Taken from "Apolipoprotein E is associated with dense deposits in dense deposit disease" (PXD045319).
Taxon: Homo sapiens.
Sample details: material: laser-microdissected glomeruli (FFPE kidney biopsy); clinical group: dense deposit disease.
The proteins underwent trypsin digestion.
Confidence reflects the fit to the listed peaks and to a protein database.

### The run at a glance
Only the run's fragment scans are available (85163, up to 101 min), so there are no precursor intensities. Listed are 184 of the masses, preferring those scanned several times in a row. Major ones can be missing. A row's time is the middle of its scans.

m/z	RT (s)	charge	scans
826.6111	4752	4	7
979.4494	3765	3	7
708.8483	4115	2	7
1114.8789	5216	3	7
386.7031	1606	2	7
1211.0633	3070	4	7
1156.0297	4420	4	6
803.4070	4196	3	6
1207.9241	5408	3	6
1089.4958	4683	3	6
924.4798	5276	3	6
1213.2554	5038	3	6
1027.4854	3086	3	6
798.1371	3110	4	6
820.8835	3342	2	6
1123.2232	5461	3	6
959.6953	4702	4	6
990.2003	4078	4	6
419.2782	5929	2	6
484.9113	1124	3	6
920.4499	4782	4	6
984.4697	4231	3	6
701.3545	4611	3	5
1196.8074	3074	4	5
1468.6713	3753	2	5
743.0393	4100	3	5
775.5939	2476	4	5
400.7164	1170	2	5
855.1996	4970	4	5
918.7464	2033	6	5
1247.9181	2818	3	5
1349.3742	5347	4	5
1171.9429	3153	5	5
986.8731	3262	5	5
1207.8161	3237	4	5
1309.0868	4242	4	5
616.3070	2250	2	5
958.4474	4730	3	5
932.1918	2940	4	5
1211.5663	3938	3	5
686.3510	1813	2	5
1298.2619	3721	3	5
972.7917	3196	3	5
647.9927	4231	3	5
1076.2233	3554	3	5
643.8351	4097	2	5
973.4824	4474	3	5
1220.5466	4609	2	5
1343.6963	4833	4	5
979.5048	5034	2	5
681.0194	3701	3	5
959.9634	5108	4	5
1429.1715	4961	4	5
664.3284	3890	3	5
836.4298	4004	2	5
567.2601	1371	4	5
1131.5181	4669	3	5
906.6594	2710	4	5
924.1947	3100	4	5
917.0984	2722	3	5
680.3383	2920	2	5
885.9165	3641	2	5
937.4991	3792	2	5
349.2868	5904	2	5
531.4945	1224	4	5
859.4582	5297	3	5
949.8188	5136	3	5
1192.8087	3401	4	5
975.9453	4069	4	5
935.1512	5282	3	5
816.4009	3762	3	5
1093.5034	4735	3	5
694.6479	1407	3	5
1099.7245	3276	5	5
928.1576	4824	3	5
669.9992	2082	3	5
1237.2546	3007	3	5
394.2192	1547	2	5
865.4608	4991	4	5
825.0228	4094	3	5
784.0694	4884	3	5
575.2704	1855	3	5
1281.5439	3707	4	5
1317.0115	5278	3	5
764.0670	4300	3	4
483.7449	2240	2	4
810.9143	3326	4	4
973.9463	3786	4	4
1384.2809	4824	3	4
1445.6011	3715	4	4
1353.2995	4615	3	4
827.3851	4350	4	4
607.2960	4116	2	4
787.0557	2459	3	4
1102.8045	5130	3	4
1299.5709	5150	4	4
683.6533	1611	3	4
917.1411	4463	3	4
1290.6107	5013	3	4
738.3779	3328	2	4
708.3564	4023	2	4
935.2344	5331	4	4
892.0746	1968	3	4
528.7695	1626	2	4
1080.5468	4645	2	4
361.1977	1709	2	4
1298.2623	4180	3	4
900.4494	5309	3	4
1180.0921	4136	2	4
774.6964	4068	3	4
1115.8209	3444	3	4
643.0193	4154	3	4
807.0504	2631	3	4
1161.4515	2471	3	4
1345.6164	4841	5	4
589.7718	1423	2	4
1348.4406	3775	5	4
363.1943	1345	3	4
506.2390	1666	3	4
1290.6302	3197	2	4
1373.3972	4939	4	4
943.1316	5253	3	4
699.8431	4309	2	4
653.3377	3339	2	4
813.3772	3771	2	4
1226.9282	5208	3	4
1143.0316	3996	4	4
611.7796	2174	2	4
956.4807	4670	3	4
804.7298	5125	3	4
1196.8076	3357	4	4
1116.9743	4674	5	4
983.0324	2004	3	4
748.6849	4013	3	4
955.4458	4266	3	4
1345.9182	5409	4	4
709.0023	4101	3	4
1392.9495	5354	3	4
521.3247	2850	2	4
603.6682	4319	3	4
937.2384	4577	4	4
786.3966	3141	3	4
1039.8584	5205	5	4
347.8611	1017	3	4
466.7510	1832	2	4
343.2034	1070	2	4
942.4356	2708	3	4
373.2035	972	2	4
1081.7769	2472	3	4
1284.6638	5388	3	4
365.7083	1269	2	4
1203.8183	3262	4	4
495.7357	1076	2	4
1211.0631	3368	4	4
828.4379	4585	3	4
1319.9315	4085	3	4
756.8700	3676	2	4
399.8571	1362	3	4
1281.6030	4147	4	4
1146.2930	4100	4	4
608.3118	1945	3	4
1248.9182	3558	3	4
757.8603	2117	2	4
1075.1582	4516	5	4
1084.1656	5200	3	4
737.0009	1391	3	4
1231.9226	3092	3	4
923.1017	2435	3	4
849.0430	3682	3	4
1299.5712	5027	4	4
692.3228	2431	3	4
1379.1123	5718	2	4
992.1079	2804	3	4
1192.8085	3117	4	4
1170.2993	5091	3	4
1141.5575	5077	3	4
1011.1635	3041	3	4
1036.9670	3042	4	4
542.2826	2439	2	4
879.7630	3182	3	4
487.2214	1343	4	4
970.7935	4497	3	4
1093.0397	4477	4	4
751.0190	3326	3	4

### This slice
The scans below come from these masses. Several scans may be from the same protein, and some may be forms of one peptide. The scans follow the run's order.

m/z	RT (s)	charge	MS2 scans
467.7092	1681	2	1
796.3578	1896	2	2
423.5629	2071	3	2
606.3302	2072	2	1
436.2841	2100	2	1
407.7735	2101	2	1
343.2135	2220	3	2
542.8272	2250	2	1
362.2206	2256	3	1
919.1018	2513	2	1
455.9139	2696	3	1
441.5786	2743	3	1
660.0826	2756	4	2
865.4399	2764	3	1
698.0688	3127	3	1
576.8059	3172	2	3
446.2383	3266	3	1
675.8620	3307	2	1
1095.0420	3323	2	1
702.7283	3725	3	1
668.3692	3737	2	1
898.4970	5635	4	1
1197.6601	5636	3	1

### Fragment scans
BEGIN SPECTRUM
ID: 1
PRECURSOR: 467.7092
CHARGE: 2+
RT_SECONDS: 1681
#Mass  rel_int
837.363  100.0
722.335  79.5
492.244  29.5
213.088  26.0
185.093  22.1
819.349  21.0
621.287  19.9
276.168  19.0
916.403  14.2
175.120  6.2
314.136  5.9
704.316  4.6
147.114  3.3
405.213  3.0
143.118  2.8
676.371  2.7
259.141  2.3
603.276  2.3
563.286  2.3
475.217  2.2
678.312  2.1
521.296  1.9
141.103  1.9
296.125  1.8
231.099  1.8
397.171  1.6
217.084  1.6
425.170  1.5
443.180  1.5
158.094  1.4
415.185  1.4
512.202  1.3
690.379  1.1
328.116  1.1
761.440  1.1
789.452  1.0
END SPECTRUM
Leading candidate: PDTESETR
Estimated confidence: confident, 99%
Protein: Complement C3 (C3, P01024)
Identified fragments:
158.094: y1-NH3
175.120: y1
185.093: a2
213.088: b2
217.084: int. DT
231.099: int. TE
259.141: y2-NH3
276.168: y2
296.125: b3-H2O
314.136: b3
405.213: y3
415.185: a4
425.170: b4-H2O
443.180: b4
475.217: y4-NH3
492.244: y4
512.202: b5-H2O
603.276: y5-H2O
621.287: y5
722.335: y6
819.349: y7-H2O
837.363: y7

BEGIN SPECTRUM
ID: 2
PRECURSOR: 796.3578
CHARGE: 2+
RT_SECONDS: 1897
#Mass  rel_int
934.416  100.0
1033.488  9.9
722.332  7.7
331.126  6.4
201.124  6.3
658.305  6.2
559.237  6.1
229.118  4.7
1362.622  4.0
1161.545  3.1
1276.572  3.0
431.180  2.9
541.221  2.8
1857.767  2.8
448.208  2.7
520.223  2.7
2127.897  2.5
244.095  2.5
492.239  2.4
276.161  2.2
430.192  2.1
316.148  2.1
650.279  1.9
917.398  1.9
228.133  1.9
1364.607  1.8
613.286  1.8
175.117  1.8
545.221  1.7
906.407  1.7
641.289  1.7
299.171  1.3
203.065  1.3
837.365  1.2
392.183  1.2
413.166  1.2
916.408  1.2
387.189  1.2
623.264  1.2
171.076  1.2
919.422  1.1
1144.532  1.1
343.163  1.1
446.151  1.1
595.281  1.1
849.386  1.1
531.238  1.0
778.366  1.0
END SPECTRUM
Against scan 1, the neutral mass is about 657.30 Da heavier. The peaks in common include scan 1's y1, y4, y6 and y7.
Leading candidate: DLSDQVPDTESETR
Estimated confidence: confident, 99%
Protein: Complement C3 (C3, P01024)
Identified fragments:
175.117: y1
201.124: a2
203.065: int. SD
228.133: int. QV
229.118: b2
244.095: int. DQ
316.148: b3
331.126: int. SDQ
343.163: int. DQV
413.166: b4-H2O
430.192: int. SDQV
431.180: b4
492.239: y4
531.238: a5
541.221: b5-H2O
559.237: b5
641.289: b6-NH3
658.305: b6
722.332: y6
837.365: y7
916.408: y8-H2O
917.398: y8-NH3
934.416: y8
1033.488: y9
1144.532: y10-NH3
1161.545: y10
1276.572: y11

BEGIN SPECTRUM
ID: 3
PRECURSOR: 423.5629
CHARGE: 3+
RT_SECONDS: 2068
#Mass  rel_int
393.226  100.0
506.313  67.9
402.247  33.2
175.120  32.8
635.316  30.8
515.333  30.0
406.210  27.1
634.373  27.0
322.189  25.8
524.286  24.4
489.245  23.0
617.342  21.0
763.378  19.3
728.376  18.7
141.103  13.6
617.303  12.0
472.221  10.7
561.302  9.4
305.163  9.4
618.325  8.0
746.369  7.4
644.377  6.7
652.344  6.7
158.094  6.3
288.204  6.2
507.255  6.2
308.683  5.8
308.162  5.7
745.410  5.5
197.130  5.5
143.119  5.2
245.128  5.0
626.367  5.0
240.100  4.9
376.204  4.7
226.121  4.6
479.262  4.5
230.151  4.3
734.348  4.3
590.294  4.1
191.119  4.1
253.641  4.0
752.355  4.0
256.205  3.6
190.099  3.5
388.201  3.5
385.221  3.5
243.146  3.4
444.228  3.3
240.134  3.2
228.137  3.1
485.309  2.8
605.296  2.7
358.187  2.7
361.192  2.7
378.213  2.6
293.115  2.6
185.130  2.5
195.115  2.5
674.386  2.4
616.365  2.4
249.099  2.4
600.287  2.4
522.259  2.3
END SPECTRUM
Leading candidate: [Carbamidomethyl]-KGYTQQLAFR
Estimated confidence: leaning, 70%
Other contenders: K[Carbamidomethyl]GYTQQLAFR (doubtful, 5%); none of these (doubtful, 25%)
Same sequence; the site is what is uncertain.
Protein: Complement C3 (C3, P01024), if the peptide is right
Identified fragments, assuming the first:
158.094: y1-NH3
175.120: y1
185.130: int. LA
226.121: b2-NH3
243.146: b2
245.128: b4-H2O^2+
305.163: y2-NH3
322.189: y2
376.204: y3-NH3
378.213: a3
388.201: b3-H2O
393.226: y3
406.210: b3
479.262: a4
489.245: b4-H2O
506.313: y4
507.255: b4
617.303: b5-H2O
617.342: y5-NH3
634.373: y5
635.316: b5
745.410: y6-NH3
763.378: b6

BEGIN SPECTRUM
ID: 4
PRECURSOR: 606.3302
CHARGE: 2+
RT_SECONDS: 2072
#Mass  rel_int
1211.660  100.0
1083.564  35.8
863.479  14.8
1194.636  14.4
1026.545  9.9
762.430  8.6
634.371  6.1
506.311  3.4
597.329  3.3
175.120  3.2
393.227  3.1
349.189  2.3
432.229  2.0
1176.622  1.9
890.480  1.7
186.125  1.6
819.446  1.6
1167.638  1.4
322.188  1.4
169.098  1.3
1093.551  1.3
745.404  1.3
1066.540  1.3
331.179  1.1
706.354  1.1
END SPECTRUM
Leading candidate: KGYTQQLAFR
Estimated confidence: confident, 99%
Protein: Complement C3 (C3, P01024)
Identified fragments:
169.098: b2-NH3
175.120: y1
186.125: b2
322.188: y2
331.179: b3-H2O
349.189: b3
393.227: y3
432.229: b4-H2O
506.311: y4
597.329: prec-H2O^2+
634.371: y5
706.354: b6
745.404: y6-NH3
762.430: y6
819.446: b7
863.479: y7
890.480: b8
1026.545: y8
1066.540: y9-NH3
1083.564: y9
1211.660: prec

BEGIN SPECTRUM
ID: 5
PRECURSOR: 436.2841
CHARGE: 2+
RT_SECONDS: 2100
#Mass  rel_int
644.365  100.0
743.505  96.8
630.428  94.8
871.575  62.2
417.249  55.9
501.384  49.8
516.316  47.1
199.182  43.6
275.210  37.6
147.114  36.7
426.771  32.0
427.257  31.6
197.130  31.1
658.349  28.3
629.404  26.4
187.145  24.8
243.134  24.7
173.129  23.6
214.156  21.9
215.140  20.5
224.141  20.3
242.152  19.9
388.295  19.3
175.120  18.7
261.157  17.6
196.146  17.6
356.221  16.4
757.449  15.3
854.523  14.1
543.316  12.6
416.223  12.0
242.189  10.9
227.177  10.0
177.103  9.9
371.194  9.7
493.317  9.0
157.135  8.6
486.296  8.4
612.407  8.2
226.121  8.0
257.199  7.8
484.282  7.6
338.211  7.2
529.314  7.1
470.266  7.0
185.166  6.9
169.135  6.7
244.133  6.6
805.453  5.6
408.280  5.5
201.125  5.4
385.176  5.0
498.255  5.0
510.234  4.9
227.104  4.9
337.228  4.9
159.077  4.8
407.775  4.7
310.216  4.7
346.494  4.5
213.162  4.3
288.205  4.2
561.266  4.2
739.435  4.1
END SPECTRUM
Leading candidate: [Carbamidomethyl]-ALELIKK
Estimated confidence: fairly confident, 90%
Protein: Complement C3 (C3, P01024) (or a close relative)
Identified fragments:
147.114: y1
214.156: a2
224.141: b2-H2O
242.152: b2
257.199: y2-H2O
275.210: y2
338.211: int. LEL-H2O
356.221: int. LEL
371.194: b3
388.295: y3
484.282: b4
501.384: y4
612.407: y5-H2O
630.428: y5
743.505: y6

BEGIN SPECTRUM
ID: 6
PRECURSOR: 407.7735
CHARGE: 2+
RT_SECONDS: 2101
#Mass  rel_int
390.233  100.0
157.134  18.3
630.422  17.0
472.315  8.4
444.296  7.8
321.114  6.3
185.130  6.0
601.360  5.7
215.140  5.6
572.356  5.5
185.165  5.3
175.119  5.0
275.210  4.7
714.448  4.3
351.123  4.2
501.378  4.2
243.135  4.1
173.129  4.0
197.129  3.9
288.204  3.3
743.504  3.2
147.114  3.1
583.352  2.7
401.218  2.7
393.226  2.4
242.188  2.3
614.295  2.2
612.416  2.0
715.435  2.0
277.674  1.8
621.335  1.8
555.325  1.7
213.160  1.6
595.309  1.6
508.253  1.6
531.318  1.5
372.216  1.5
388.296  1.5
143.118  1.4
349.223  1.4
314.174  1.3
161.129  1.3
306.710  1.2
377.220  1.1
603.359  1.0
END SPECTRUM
Against scan 5, this peptide measures about 57.02 Da lighter. Shared peaks include scan 5's y1, y2, y3, y4, y5 and y6. Shifted by that mass: that scan's b2 to 185.130, b3 to 314.174.
Leading candidate: ALELIKK
Estimated confidence: confident, 98%
Protein: Complement C3 (C3, P01024) (or a close relative)
Identified fragments:
147.114: y1
157.134: a2
185.130: b2
275.210: y2
306.710: y5-H2O^2+
314.174: b3
388.296: y3
501.378: y4
612.416: y5-H2O
630.422: y5
743.504: y6

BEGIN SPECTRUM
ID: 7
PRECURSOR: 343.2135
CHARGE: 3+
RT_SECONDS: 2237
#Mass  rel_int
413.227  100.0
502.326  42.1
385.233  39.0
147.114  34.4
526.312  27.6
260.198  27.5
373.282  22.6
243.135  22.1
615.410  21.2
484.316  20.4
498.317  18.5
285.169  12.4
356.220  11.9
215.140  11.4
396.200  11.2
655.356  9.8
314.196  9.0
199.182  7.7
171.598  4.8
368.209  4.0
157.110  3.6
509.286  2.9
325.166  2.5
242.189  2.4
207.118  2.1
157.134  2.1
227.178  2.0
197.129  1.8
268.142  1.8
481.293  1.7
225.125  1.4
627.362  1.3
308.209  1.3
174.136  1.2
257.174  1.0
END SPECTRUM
Leading candidate: RQGALELIK
Estimated confidence: confident, 99%
Protein: Complement C3 (C3, P01024)
Identified fragments:
147.114: y1
171.598: b3^2+
199.182: int. LI-CO
207.118: b4^2+
215.140: int. LE-CO
225.125: int. LE-H2O
227.178: int. LI
242.189: y2-H2O
243.135: int. LE
257.174: a2
260.198: y2
268.142: b2-NH3
285.169: b2
308.209: y5^2+
314.196: a3
325.166: b3-NH3
356.220: int. LEL
373.282: y3
385.233: a4
396.200: b4-NH3
413.227: b4
484.316: y4-H2O
498.317: a5
502.326: y4
509.286: b5-NH3
526.312: b5
615.410: y5
627.362: a6
655.356: b6

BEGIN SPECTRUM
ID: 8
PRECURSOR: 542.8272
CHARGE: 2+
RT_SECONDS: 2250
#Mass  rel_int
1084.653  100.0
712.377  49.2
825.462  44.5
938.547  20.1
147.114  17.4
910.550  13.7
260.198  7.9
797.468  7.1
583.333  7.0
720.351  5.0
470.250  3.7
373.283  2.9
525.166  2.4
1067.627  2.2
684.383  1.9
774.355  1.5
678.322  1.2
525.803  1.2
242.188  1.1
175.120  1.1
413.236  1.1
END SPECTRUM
Leading candidate: [Carbamidomethyl]-RQGALELIK
Estimated confidence: tentative, 45%
Other contenders: none of these (tentative, 55%)
Protein: Complement C3 (C3, P01024), if the peptide is right
Identified fragments:
147.114: y1
242.188: y2-H2O
260.198: y2
373.283: y3
413.236: b7^2+
470.250: b4
583.333: b5
684.383: a6
712.377: b6
797.468: a7
825.462: b7
910.550: a8
938.547: b8
1084.653: prec

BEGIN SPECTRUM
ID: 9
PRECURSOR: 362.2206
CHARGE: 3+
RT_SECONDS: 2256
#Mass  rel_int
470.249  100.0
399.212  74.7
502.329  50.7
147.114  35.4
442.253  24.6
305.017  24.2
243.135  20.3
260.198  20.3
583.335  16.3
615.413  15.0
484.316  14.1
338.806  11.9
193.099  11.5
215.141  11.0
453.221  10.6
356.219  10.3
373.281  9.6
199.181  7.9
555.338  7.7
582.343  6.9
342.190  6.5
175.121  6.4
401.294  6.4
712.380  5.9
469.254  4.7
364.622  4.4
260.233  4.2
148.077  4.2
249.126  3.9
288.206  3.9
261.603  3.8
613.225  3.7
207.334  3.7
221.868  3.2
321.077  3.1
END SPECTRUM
Relative to scan 7, the neutral mass is about 57.02 Da heavier. The peaks in common include scan 7's y1, y2, y3, y4 and y5. Moved by the same mass: that scan's b2 to 342.190, b4 to 470.249, b5 to 583.335, b6 to 712.380.
Leading candidate: [Carbamidomethyl]-RQGALELIK
Estimated confidence: leaning, 75%
Other contenders: none of these (doubtful, 25%)
Protein: Complement C3 (C3, P01024), if the peptide is right
Identified fragments:
147.114: y1
215.141: int. LE-CO
243.135: int. LE
260.198: y2
342.190: b2
356.219: prec-H2O^3+
373.281: y3
399.212: b3
442.253: a4
453.221: b4-NH3
470.249: b4
484.316: y4-H2O
502.329: y4
555.338: a5
583.335: b5
615.413: y5
712.380: b6

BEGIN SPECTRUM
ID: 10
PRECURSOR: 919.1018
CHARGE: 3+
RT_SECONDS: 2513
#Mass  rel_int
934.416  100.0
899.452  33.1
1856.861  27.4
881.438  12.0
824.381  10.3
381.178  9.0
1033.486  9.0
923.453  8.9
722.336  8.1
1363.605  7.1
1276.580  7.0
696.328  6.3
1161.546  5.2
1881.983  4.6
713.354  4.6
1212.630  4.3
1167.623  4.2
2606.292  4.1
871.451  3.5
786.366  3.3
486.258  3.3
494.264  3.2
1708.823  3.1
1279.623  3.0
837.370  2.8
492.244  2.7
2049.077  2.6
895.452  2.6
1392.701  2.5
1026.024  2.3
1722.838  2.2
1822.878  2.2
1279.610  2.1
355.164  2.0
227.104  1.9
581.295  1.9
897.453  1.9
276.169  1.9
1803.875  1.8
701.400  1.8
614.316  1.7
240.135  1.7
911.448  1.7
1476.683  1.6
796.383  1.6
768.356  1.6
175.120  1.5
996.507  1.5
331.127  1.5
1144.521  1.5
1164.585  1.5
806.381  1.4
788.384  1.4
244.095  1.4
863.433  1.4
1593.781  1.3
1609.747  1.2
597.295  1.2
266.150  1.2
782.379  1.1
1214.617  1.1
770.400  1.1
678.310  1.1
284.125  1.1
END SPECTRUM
Against scan 2, the neutral mass is about 1163.58 Da heavier. The peaks in common include that scan's y1, y4, y6, y7, y8, y9, y10 and y11. Shifted by that mass: scan 2's b2 to 1392.701 (b13 here), b5 to 1722.838 (b16 here).
Leading candidate: EGVQKEDIPPADLSDQVPDTESETR
Estimated confidence: confident, 99%
Protein: Complement C3 (C3, P01024)
Identified fragments:
175.120: y1
244.095: int. DQ
266.150: int. PPA
276.169: y2
284.125: int. PAD
331.127: int. SDQ
381.178: int. PPAD
486.258: int. KEDI
492.244: y4
494.264: int. PPADL
581.295: int. PPADLS
722.336: y6
768.356: b7-H2O
786.366: b7
837.370: y7
881.438: b8-H2O
899.452: b8
911.448: b17^2+
934.416: y8
996.507: b9
1033.486: y9
1144.521: y10-NH3
1161.546: y10
1164.585: b11
1276.580: y11
1279.623: b12
1363.605: y12
1392.701: b13
1476.683: y13
1722.838: b16
1803.875: b17-H2O
1856.861: y17

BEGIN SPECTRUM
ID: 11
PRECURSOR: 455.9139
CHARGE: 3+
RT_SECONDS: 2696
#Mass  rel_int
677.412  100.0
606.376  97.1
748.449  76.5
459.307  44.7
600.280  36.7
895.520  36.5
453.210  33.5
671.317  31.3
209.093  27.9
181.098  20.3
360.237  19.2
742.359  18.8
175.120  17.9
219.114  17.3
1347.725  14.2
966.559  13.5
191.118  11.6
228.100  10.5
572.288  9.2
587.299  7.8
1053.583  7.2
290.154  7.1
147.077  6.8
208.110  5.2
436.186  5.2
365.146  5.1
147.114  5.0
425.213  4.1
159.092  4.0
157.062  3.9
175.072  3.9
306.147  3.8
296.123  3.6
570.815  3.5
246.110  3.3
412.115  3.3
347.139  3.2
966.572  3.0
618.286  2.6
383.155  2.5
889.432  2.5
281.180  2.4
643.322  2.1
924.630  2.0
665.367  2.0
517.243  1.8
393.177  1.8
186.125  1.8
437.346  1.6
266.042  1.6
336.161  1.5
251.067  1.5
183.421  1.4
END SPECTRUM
Leading candidate: QPSSAFAAFVK[Carbamidomethyl]R
Estimated confidence: fairly confident, 90%
Protein: Complement C3 (C3, P01024)
Identified fragments:
147.077: int. SS-CO
157.062: int. SS-H2O
175.072: int. SS
175.120: y1
191.118: int. AF-CO
208.110: b2-H2O
209.093: b2-NH3
219.114: int. AF
228.100: int. SSA-H2O
246.110: int. SSA
290.154: int. AFA
296.123: b3-NH3
306.147: int. SAF
360.237: y2
383.155: b4-NH3
393.177: int. SSAF
453.210: b5-H2O
459.307: y3
570.815: y10^2+
600.280: b6-H2O
606.376: y4
618.286: b6
671.317: b7-H2O
677.412: y5
742.359: b8-H2O
748.449: y6
889.432: b9-H2O
895.520: y7
966.559: y8
1053.583: y9

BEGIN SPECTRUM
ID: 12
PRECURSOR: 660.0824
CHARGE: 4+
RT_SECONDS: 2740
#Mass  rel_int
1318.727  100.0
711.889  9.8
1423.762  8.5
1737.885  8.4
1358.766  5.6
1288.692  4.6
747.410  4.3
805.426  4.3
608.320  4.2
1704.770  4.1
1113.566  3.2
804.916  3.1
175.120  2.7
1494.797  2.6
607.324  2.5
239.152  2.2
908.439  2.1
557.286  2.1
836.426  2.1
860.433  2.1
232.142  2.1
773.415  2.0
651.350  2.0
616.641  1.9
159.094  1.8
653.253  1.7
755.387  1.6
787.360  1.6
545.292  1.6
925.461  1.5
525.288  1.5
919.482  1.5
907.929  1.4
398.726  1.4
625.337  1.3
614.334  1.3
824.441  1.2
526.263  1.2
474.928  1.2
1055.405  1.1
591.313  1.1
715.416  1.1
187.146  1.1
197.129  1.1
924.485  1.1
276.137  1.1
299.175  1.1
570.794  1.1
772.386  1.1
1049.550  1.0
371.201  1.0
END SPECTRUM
Leading candidate: QKPDGVFQEDAPVIH[Carbamidomethyl]QEM[Oxidation]IGGLR
Estimated confidence: tentative, 40%
Other contenders: none of these (tentative, 60%)
Protein: Complement C3 (C3, P01024), if the peptide is right
Identified fragments:
175.120: y1
239.152: b2-H2O
474.928: y12^3+
525.288: y9-CH4SO^2+
526.263: b5
557.286: y9^2+
607.324: b6-H2O
608.320: b6-NH3
625.337: b6
711.889: y12^2+
747.410: y13^2+
755.387: b7-NH3
772.386: b7
773.415: y7-H2O
804.916: y14^2+
860.433: y15-H2O^2+
919.482: y8
924.485: y16-H2O^2+
1113.566: y9
1358.766: y12-CH4SO
1737.885: y15

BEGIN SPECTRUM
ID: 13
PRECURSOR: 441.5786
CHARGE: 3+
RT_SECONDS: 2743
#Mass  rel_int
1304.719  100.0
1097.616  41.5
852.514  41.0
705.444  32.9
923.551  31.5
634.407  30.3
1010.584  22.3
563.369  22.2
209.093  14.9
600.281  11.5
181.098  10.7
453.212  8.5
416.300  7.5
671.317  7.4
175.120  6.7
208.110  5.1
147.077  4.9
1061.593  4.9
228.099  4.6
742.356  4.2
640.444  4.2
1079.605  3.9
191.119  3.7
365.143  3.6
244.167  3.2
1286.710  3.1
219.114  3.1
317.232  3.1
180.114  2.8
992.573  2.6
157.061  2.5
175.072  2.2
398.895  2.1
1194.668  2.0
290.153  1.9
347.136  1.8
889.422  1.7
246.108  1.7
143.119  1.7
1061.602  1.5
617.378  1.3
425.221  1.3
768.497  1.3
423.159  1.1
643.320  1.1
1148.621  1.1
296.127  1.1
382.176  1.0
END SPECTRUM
Compared with scan 11, this peptide measures about 43.01 Da lighter. Shared peaks include scan 11's y1. Moved by the same mass: that scan's y2 to 317.232, y3 to 416.300, y4 to 563.369, y5 to 634.407, y6 to 705.444.
Leading candidate: QPSSAFAAFVK[Methyl]R
Estimated confidence: fairly confident, 90%
Protein: Complement C3 (C3, P01024)
Identified fragments:
147.077: int. SS-CO
157.061: int. SS-H2O
175.072: int. SS
175.120: y1
191.119: int. AF-CO
208.110: b2-H2O
209.093: b2-NH3
219.114: int. AF
228.099: int. SSA-H2O
246.108: int. SSA
290.153: int. AFA
296.127: b3-NH3
317.232: y2
382.176: b4-H2O
398.895: y11^3+
416.300: y3
453.212: b5-H2O
563.369: y4
600.281: b6-H2O
617.378: y5-NH3
634.407: y5
671.317: b7-H2O
705.444: y6
742.356: b8-H2O
852.514: y7
889.422: b9-H2O
923.551: y8
992.573: y9-H2O
1010.584: y9
1079.605: y10-H2O
1097.616: y10
1148.621: b11
1194.668: y11

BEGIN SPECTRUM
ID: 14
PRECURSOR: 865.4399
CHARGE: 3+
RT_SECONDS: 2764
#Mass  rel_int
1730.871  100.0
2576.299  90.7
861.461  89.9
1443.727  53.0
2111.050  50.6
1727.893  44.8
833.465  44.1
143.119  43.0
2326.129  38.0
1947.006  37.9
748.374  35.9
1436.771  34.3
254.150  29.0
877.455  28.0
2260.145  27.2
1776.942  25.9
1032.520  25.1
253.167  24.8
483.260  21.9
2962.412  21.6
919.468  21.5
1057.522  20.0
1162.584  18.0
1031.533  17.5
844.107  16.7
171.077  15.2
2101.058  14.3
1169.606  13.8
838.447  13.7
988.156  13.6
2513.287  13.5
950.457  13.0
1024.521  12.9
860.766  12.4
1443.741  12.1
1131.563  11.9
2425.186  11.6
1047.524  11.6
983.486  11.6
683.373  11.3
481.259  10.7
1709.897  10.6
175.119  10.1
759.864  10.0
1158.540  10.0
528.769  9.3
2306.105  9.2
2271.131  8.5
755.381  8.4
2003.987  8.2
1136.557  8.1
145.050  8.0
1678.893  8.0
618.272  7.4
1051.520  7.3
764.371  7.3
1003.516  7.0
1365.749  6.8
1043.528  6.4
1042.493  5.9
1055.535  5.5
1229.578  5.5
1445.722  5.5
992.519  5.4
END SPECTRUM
Leading candidate: QK[Methyl]PDGVFQEDAPVIHQEM[Oxidation]IGGLR
Estimated confidence: tentative, 40%
Other contenders: none of these (tentative, 60%)
Protein: Complement C3 (C3, P01024), if the peptide is right
Identified fragments:
175.119: y1
253.167: b2-H2O
254.150: b2-NH3
483.260: b4
528.769: y9^2+
683.373: y12^2+
844.107: prec-CH4SO^3+
919.468: y8
1043.528: b9
1047.524: y19-H2O^2+
1158.540: b10
1162.584: y21^2+
1169.606: y10
1229.578: b11
1365.749: y12
1436.771: y13
2260.145: y21-CH4SO
2306.105: y21-H2O

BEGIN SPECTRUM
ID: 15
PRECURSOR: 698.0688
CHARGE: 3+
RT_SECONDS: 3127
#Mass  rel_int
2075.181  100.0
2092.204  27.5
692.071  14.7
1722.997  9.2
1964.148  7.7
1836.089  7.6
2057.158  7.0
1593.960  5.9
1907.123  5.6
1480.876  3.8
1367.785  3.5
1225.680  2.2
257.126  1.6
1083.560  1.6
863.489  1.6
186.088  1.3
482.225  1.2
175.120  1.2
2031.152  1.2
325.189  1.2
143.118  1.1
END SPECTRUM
Relative to scan 4, this peptide measures about 880.54 Da heavier. Shared peaks include that scan's y1 and y9. Moved by the same mass: that scan's y8 to 1907.123 (y16 here).
Leading candidate: QGALELIK[Methyl]K[Methyl]GYTQQLAFR
Estimated confidence: fairly confident, 90%
Protein: Complement C3 (C3, P01024)
Identified fragments:
175.120: y1
186.088: b2
257.126: b3
482.225: b5-NH3
692.071: prec-H2O^3+
1083.560: y9
1225.680: y10
1367.785: y11
1480.876: y12
1593.960: y13
1722.997: y14
1836.089: y15
1907.123: y16
1964.148: y17
2092.204: prec

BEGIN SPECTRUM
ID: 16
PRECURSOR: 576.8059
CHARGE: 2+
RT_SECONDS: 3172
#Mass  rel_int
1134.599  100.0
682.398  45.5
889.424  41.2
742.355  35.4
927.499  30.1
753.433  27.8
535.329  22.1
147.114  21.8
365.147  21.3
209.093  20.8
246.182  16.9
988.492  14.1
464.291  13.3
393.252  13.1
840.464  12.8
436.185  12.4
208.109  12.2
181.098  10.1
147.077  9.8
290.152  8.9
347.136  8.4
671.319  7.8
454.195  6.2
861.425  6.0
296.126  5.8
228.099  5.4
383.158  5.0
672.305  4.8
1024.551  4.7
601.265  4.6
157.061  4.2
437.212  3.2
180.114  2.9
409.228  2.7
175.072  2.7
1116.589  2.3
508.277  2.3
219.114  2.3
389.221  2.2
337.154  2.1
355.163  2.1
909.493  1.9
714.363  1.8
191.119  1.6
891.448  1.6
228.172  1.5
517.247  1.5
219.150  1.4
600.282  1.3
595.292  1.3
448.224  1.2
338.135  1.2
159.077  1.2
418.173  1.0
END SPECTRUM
Relative to scan 11, this peptide measures about 213.12 Da lighter. Shifted by that mass: scan 11's y2 to 147.114 (y1 here), y3 to 246.182 (y2 here), y4 to 393.252 (y3 here), y5 to 464.291 (y4 here), y6 to 535.329 (y5 here).
Leading candidate: QPSSAFAAFVK
Estimated confidence: confident, 99%
Protein: Complement C3 (C3, P01024)
Identified fragments:
147.077: int. SS-CO
147.114: y1
157.061: int. SS-H2O
159.077: int. SA
175.072: int. SS
191.119: int. AF-CO
208.109: b2-H2O
209.093: b2-NH3
219.114: int. AF
228.172: y2-H2O
246.182: y2
290.152: int. AFA
296.126: b3-NH3
383.158: b4-NH3
389.221: int. AAFV
393.252: y3
454.195: b5-NH3
464.291: y4
535.329: y5
600.282: b6-H2O
601.265: b6-NH3
671.319: b7-H2O
672.305: b7-NH3
682.398: y6
742.355: b8-H2O
753.433: y7
840.464: y8
889.424: b9-H2O
909.493: y9-H2O
927.499: y9
988.492: b10-H2O
1024.551: y10

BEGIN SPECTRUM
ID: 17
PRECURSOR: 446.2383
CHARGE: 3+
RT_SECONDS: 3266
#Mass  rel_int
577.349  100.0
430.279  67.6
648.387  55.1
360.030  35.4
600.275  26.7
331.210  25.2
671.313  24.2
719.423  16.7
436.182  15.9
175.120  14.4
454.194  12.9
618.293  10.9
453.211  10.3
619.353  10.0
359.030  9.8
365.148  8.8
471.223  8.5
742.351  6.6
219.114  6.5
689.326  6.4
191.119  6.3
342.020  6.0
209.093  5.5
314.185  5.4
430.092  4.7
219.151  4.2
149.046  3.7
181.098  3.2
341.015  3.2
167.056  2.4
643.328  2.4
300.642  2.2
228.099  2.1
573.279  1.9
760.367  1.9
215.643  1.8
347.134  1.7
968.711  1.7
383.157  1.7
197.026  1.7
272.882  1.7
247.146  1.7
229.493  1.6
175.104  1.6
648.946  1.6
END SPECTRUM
Against scan 11, this peptide measures about 29.03 Da lighter. Shared peaks include that scan's b6 and y1. Moved by the same mass: that scan's y2 to 331.210, y3 to 430.279, y4 to 577.349, y5 to 648.387, y6 to 719.423.
Leading candidate: QPSSAFAAFVK[Formyl]R
Estimated confidence: fairly confident, 90%
Protein: Complement C3 (C3, P01024)
Identified fragments:
175.120: y1
191.119: int. AF-CO
209.093: b2-NH3
215.643: y3^2+
219.114: int. AF
219.151: int. FV-CO
247.146: int. FV
314.185: y2-NH3
331.210: y2
383.157: b4-NH3
430.279: y3
453.211: b5-H2O
454.194: b5-NH3
471.223: b5
577.349: y4
600.275: b6-H2O
618.293: b6
648.387: y5
671.313: b7-H2O
689.326: b7
719.423: y6
742.351: b8-H2O
760.367: b8

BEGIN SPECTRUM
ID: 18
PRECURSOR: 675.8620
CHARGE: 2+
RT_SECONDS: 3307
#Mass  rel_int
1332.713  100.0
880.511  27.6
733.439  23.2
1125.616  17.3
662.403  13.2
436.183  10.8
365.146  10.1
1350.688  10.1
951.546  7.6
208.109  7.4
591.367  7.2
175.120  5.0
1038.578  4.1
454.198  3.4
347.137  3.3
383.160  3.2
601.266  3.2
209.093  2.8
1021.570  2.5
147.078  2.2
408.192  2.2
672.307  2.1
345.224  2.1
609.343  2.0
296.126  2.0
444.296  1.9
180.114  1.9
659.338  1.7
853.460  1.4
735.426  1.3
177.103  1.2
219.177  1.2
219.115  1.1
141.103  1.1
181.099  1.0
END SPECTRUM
Against scan 11, the neutral mass is about 15.01 Da lighter. Shared peaks include that scan's y1. Moved by the same mass: that scan's y2 to 345.224, y3 to 444.296, y4 to 591.367, y5 to 662.403, y6 to 733.439.
Leading candidate: QPSSAFAAFVK[Acetyl]R
Estimated confidence: fairly confident, 90%
Protein: Complement C3 (C3, P01024)
Identified fragments:
175.120: y1
208.109: b2-H2O
209.093: b2-NH3
219.115: int. AF
296.126: b3-NH3
345.224: y2
383.160: b4-NH3
444.296: y3
454.198: b5-NH3
591.367: y4
601.266: b6-NH3
662.403: y5
672.307: b7-NH3
733.439: y6
880.511: y7
951.546: y8
1038.578: y9
1125.616: y10

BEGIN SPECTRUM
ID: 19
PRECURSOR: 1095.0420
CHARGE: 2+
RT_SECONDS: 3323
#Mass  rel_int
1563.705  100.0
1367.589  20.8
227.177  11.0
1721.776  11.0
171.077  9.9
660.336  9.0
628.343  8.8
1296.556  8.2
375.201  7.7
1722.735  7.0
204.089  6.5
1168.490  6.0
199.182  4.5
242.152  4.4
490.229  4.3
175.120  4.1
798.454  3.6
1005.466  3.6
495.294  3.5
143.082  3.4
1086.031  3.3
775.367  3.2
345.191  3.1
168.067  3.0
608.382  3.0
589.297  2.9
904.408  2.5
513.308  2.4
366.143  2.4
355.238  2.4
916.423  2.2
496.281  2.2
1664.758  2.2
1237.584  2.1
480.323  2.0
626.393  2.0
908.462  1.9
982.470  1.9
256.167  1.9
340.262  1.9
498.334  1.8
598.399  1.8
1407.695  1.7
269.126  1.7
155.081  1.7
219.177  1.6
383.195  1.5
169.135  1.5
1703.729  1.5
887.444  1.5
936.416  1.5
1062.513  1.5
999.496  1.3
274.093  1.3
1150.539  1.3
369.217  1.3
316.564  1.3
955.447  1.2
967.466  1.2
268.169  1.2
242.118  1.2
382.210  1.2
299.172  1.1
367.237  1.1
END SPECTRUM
Leading candidate: ILLQGTPVAQM[Dioxidation]TEDAVDAER
Estimated confidence: fairly confident, 90%
Protein: Complement C3 (C3, P01024)
Identified fragments:
175.120: y1
199.182: a2
227.177: b2
242.152: int. LQ
268.169: int. PVA
299.172: int. LQG
340.262: b3
355.238: int. LLQ
369.217: int. TPVA
375.201: y3
490.229: y4
589.297: y5
598.399: a6
608.382: b6-H2O
626.393: b6
660.336: y6
775.367: y7
904.408: y8
916.423: y17-H2O^2+
1005.466: y9
1168.490: y10
1296.556: y11
1367.589: y12
1563.705: y14
1664.758: y15
1721.776: y16

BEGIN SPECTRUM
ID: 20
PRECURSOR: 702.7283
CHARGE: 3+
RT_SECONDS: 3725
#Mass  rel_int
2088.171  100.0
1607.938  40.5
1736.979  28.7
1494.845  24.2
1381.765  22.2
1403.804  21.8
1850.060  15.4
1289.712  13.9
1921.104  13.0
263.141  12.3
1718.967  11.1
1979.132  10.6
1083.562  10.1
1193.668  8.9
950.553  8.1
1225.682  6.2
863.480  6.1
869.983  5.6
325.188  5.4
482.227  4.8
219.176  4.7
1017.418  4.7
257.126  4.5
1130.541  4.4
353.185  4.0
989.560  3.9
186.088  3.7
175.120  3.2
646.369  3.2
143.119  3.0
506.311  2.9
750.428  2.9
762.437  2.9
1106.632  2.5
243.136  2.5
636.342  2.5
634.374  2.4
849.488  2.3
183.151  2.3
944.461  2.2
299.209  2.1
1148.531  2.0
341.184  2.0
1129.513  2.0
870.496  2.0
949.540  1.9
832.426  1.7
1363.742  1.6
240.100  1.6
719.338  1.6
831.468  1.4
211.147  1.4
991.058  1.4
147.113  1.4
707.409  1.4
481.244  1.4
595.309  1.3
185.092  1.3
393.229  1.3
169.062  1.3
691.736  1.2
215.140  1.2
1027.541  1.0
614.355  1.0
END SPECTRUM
Leading candidate: QGALELIKK[Acetyl]GYTQQLAFR
Estimated confidence: tentative, 45%
Other contenders: QGALELIK[Acetyl]KGYTQQLAFR (tentative, 40%)
Same sequence; the site is what is uncertain.
Protein: Complement C3 (C3, P01024)
Identified fragments, assuming the first:
143.119: Imm-K(ac)
169.062: b2-NH3
175.120: y1
186.088: b2
215.140: int. LE-CO
240.100: b3-NH3
243.136: int. LE
257.126: b3
299.209: int. KK[Acetyl]
353.185: b4-NH3
393.229: y3
481.244: b5-H2O
482.227: b5-NH3
506.311: y4
595.309: b6-NH3
634.374: y5
707.409: b7-H2O
762.437: y6
863.480: y7
989.560: y17^2+
1083.562: y9
1363.742: y11-H2O
1381.765: y11
1494.845: y12
1607.938: y13
1718.967: y14-H2O
1736.979: y14
1850.060: y15
1921.104: y16

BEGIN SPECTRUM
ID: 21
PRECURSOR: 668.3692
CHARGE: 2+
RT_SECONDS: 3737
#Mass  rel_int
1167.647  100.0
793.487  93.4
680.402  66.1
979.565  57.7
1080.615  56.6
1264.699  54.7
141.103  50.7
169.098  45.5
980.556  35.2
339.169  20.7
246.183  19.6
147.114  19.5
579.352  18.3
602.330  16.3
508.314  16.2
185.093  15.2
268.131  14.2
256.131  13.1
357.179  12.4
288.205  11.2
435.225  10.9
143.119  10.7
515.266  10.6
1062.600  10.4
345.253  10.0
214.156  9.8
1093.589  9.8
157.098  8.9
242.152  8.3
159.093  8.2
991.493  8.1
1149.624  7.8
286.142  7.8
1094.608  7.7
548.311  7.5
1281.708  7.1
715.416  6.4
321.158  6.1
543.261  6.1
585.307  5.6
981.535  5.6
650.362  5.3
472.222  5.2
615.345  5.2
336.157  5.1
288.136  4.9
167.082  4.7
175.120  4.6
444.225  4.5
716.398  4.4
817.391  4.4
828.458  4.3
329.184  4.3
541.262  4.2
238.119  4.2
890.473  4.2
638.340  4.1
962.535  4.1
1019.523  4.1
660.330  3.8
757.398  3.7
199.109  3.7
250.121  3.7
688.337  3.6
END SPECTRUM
Leading candidate: APSTWLTAYVVK
Estimated confidence: confident, 99%
Protein: Complement C3 (C3, P01024)
Identified fragments:
141.103: a2
147.114: y1
157.098: int. PS-CO
159.093: Imm-W
167.082: int. PS-H2O
169.098: b2
185.093: int. PS
238.119: b3-H2O
246.183: y2
256.131: b3
268.131: int. PST-H2O
286.142: int. PST
288.136: int. TW
329.184: a4
336.157: int. TAY
339.169: b4-H2O
345.253: y3
357.179: b4
435.225: int. TAYV
472.222: int. PSTW
508.314: y4
515.266: a5
543.261: b5
579.352: y5
585.307: int. PSTWL
638.340: b6-H2O
680.402: y6
757.398: b7
793.487: y7
962.535: y8-NH3
979.565: y8
991.493: b9
1062.600: y9-H2O
1080.615: y9
1167.647: y10
1264.699: y11

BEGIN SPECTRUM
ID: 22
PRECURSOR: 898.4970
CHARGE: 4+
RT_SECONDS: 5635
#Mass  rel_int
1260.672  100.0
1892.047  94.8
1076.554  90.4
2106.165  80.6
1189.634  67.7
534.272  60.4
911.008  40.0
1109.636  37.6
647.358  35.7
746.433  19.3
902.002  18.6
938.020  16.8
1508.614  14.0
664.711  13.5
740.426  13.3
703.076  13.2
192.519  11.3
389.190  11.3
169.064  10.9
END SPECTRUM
Leading candidate: APSTWLTAYVVK[Carbamidomethyl]VFSLAVNLIAIDSQVLC[Carbamidomethyl]GAVK
Estimated confidence: doubtful, 20%
Other contenders: [Carbamidomethyl]-APSTWLTAYVVKVFSLAVNLIAIDSQVLC[Carbamidomethyl]GAVK (doubtful, 10%); none of these (leaning, 70%)
Same sequence; the site is what is uncertain.
Protein: Complement C3 (C3, P01024), if the peptide is right
Identified fragments, assuming the first:
534.272: y5
647.358: y6
746.433: y7
902.002: b16-H2O^2+
911.008: b16^2+
938.020: b17-NH3^2+
1076.554: y10
1109.636: b20^2+
1189.634: b11
1260.672: y12
1892.047: b17

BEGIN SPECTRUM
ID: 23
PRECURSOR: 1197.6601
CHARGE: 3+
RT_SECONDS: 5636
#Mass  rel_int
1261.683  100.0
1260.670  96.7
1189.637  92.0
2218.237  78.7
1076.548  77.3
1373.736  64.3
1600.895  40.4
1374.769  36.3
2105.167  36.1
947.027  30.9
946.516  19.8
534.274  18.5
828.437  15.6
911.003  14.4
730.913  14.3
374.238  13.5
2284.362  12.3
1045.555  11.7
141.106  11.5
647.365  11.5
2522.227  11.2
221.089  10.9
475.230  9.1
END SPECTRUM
Leading candidate: APSTWLTAYVVK[Carbamidomethyl]VFSLAVNLIAIDSQVLC[Carbamidomethyl]GAVK
Estimated confidence: doubtful, 35%
Other contenders: none of these (leaning, 65%)
Protein: Complement C3 (C3, P01024), if the peptide is right
Identified fragments:
141.106: a2
374.238: y4
534.274: y5
647.365: y6
828.437: b8
911.003: b16^2+
946.516: b17^2+
1076.548: y10
1189.637: b11
1260.670: y12
1261.683: y12 isotope
1373.736: y13
1374.769: b12
1600.895: y15
2105.167: b19
2218.237: b20

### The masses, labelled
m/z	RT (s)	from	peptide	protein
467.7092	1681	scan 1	PDTESETR	C3
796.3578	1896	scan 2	DLSDQVPDTESETR	C3
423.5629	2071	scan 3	[Carbamidomethyl]-KGYTQQLAFR (uncertain)	C3, if the peptide is right
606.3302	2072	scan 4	KGYTQQLAFR	C3
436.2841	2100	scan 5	[Carbamidomethyl]-ALELIKK	C3 (or a close relative)
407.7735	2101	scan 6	ALELIKK	C3 (or a close relative)
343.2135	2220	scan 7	RQGALELIK	C3
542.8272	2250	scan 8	[Carbamidomethyl]-RQGALELIK (only a guess)	C3, if the peptide is right
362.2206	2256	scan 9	[Carbamidomethyl]-RQGALELIK (uncertain)	C3, if the peptide is right
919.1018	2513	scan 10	EGVQKEDIPPADLSDQVPDTESETR	C3
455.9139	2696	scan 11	QPSSAFAAFVK[Carbamidomethyl]R	C3
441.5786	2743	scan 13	QPSSAFAAFVK[Methyl]R	C3
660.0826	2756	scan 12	QKPDGVFQEDAPVIH[Carbamidomethyl]QEM[Oxidation]IGGLR (only a guess)	C3, if the peptide is right
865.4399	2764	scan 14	QK[Methyl]PDGVFQEDAPVIHQEM[Oxidation]IGGLR (only a guess)	C3, if the peptide is right
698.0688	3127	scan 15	QGALELIK[Methyl]K[Methyl]GYTQQLAFR	C3
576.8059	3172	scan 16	QPSSAFAAFVK	C3
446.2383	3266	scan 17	QPSSAFAAFVK[Formyl]R	C3
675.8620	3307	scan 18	QPSSAFAAFVK[Acetyl]R	C3
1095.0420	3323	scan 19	ILLQGTPVAQM[Dioxidation]TEDAVDAER	C3
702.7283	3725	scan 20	QGALELIKK[Acetyl]GYTQQLAFR (site uncertain)	C3
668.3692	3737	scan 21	APSTWLTAYVVK	C3
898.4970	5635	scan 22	APSTWLTAYVVK[Carbamidomethyl]VFSLAVNLIAIDSQVLC[Carbamidomethyl]GAVK (only a guess)	C3, if the peptide is right
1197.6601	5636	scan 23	APSTWLTAYVVK[Carbamidomethyl]VFSLAVNLIAIDSQVLC[Carbamidomethyl]GAVK (only a guess)	C3, if the peptide is right

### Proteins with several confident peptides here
- Scans 1, 2, 4, 5, 6, 7, 10, 11, 13, 15, 16, 17, 18, 19, 20 and 21: 11 peptides of Complement C3 (C3, P01024). These scans cover residues 955-999 and 1042-1084 of its 1663 residues. 1 of the peptides could also come from a close relative. Scans 3, 8, 9, 12, 14, 22 and 23 may belong here too.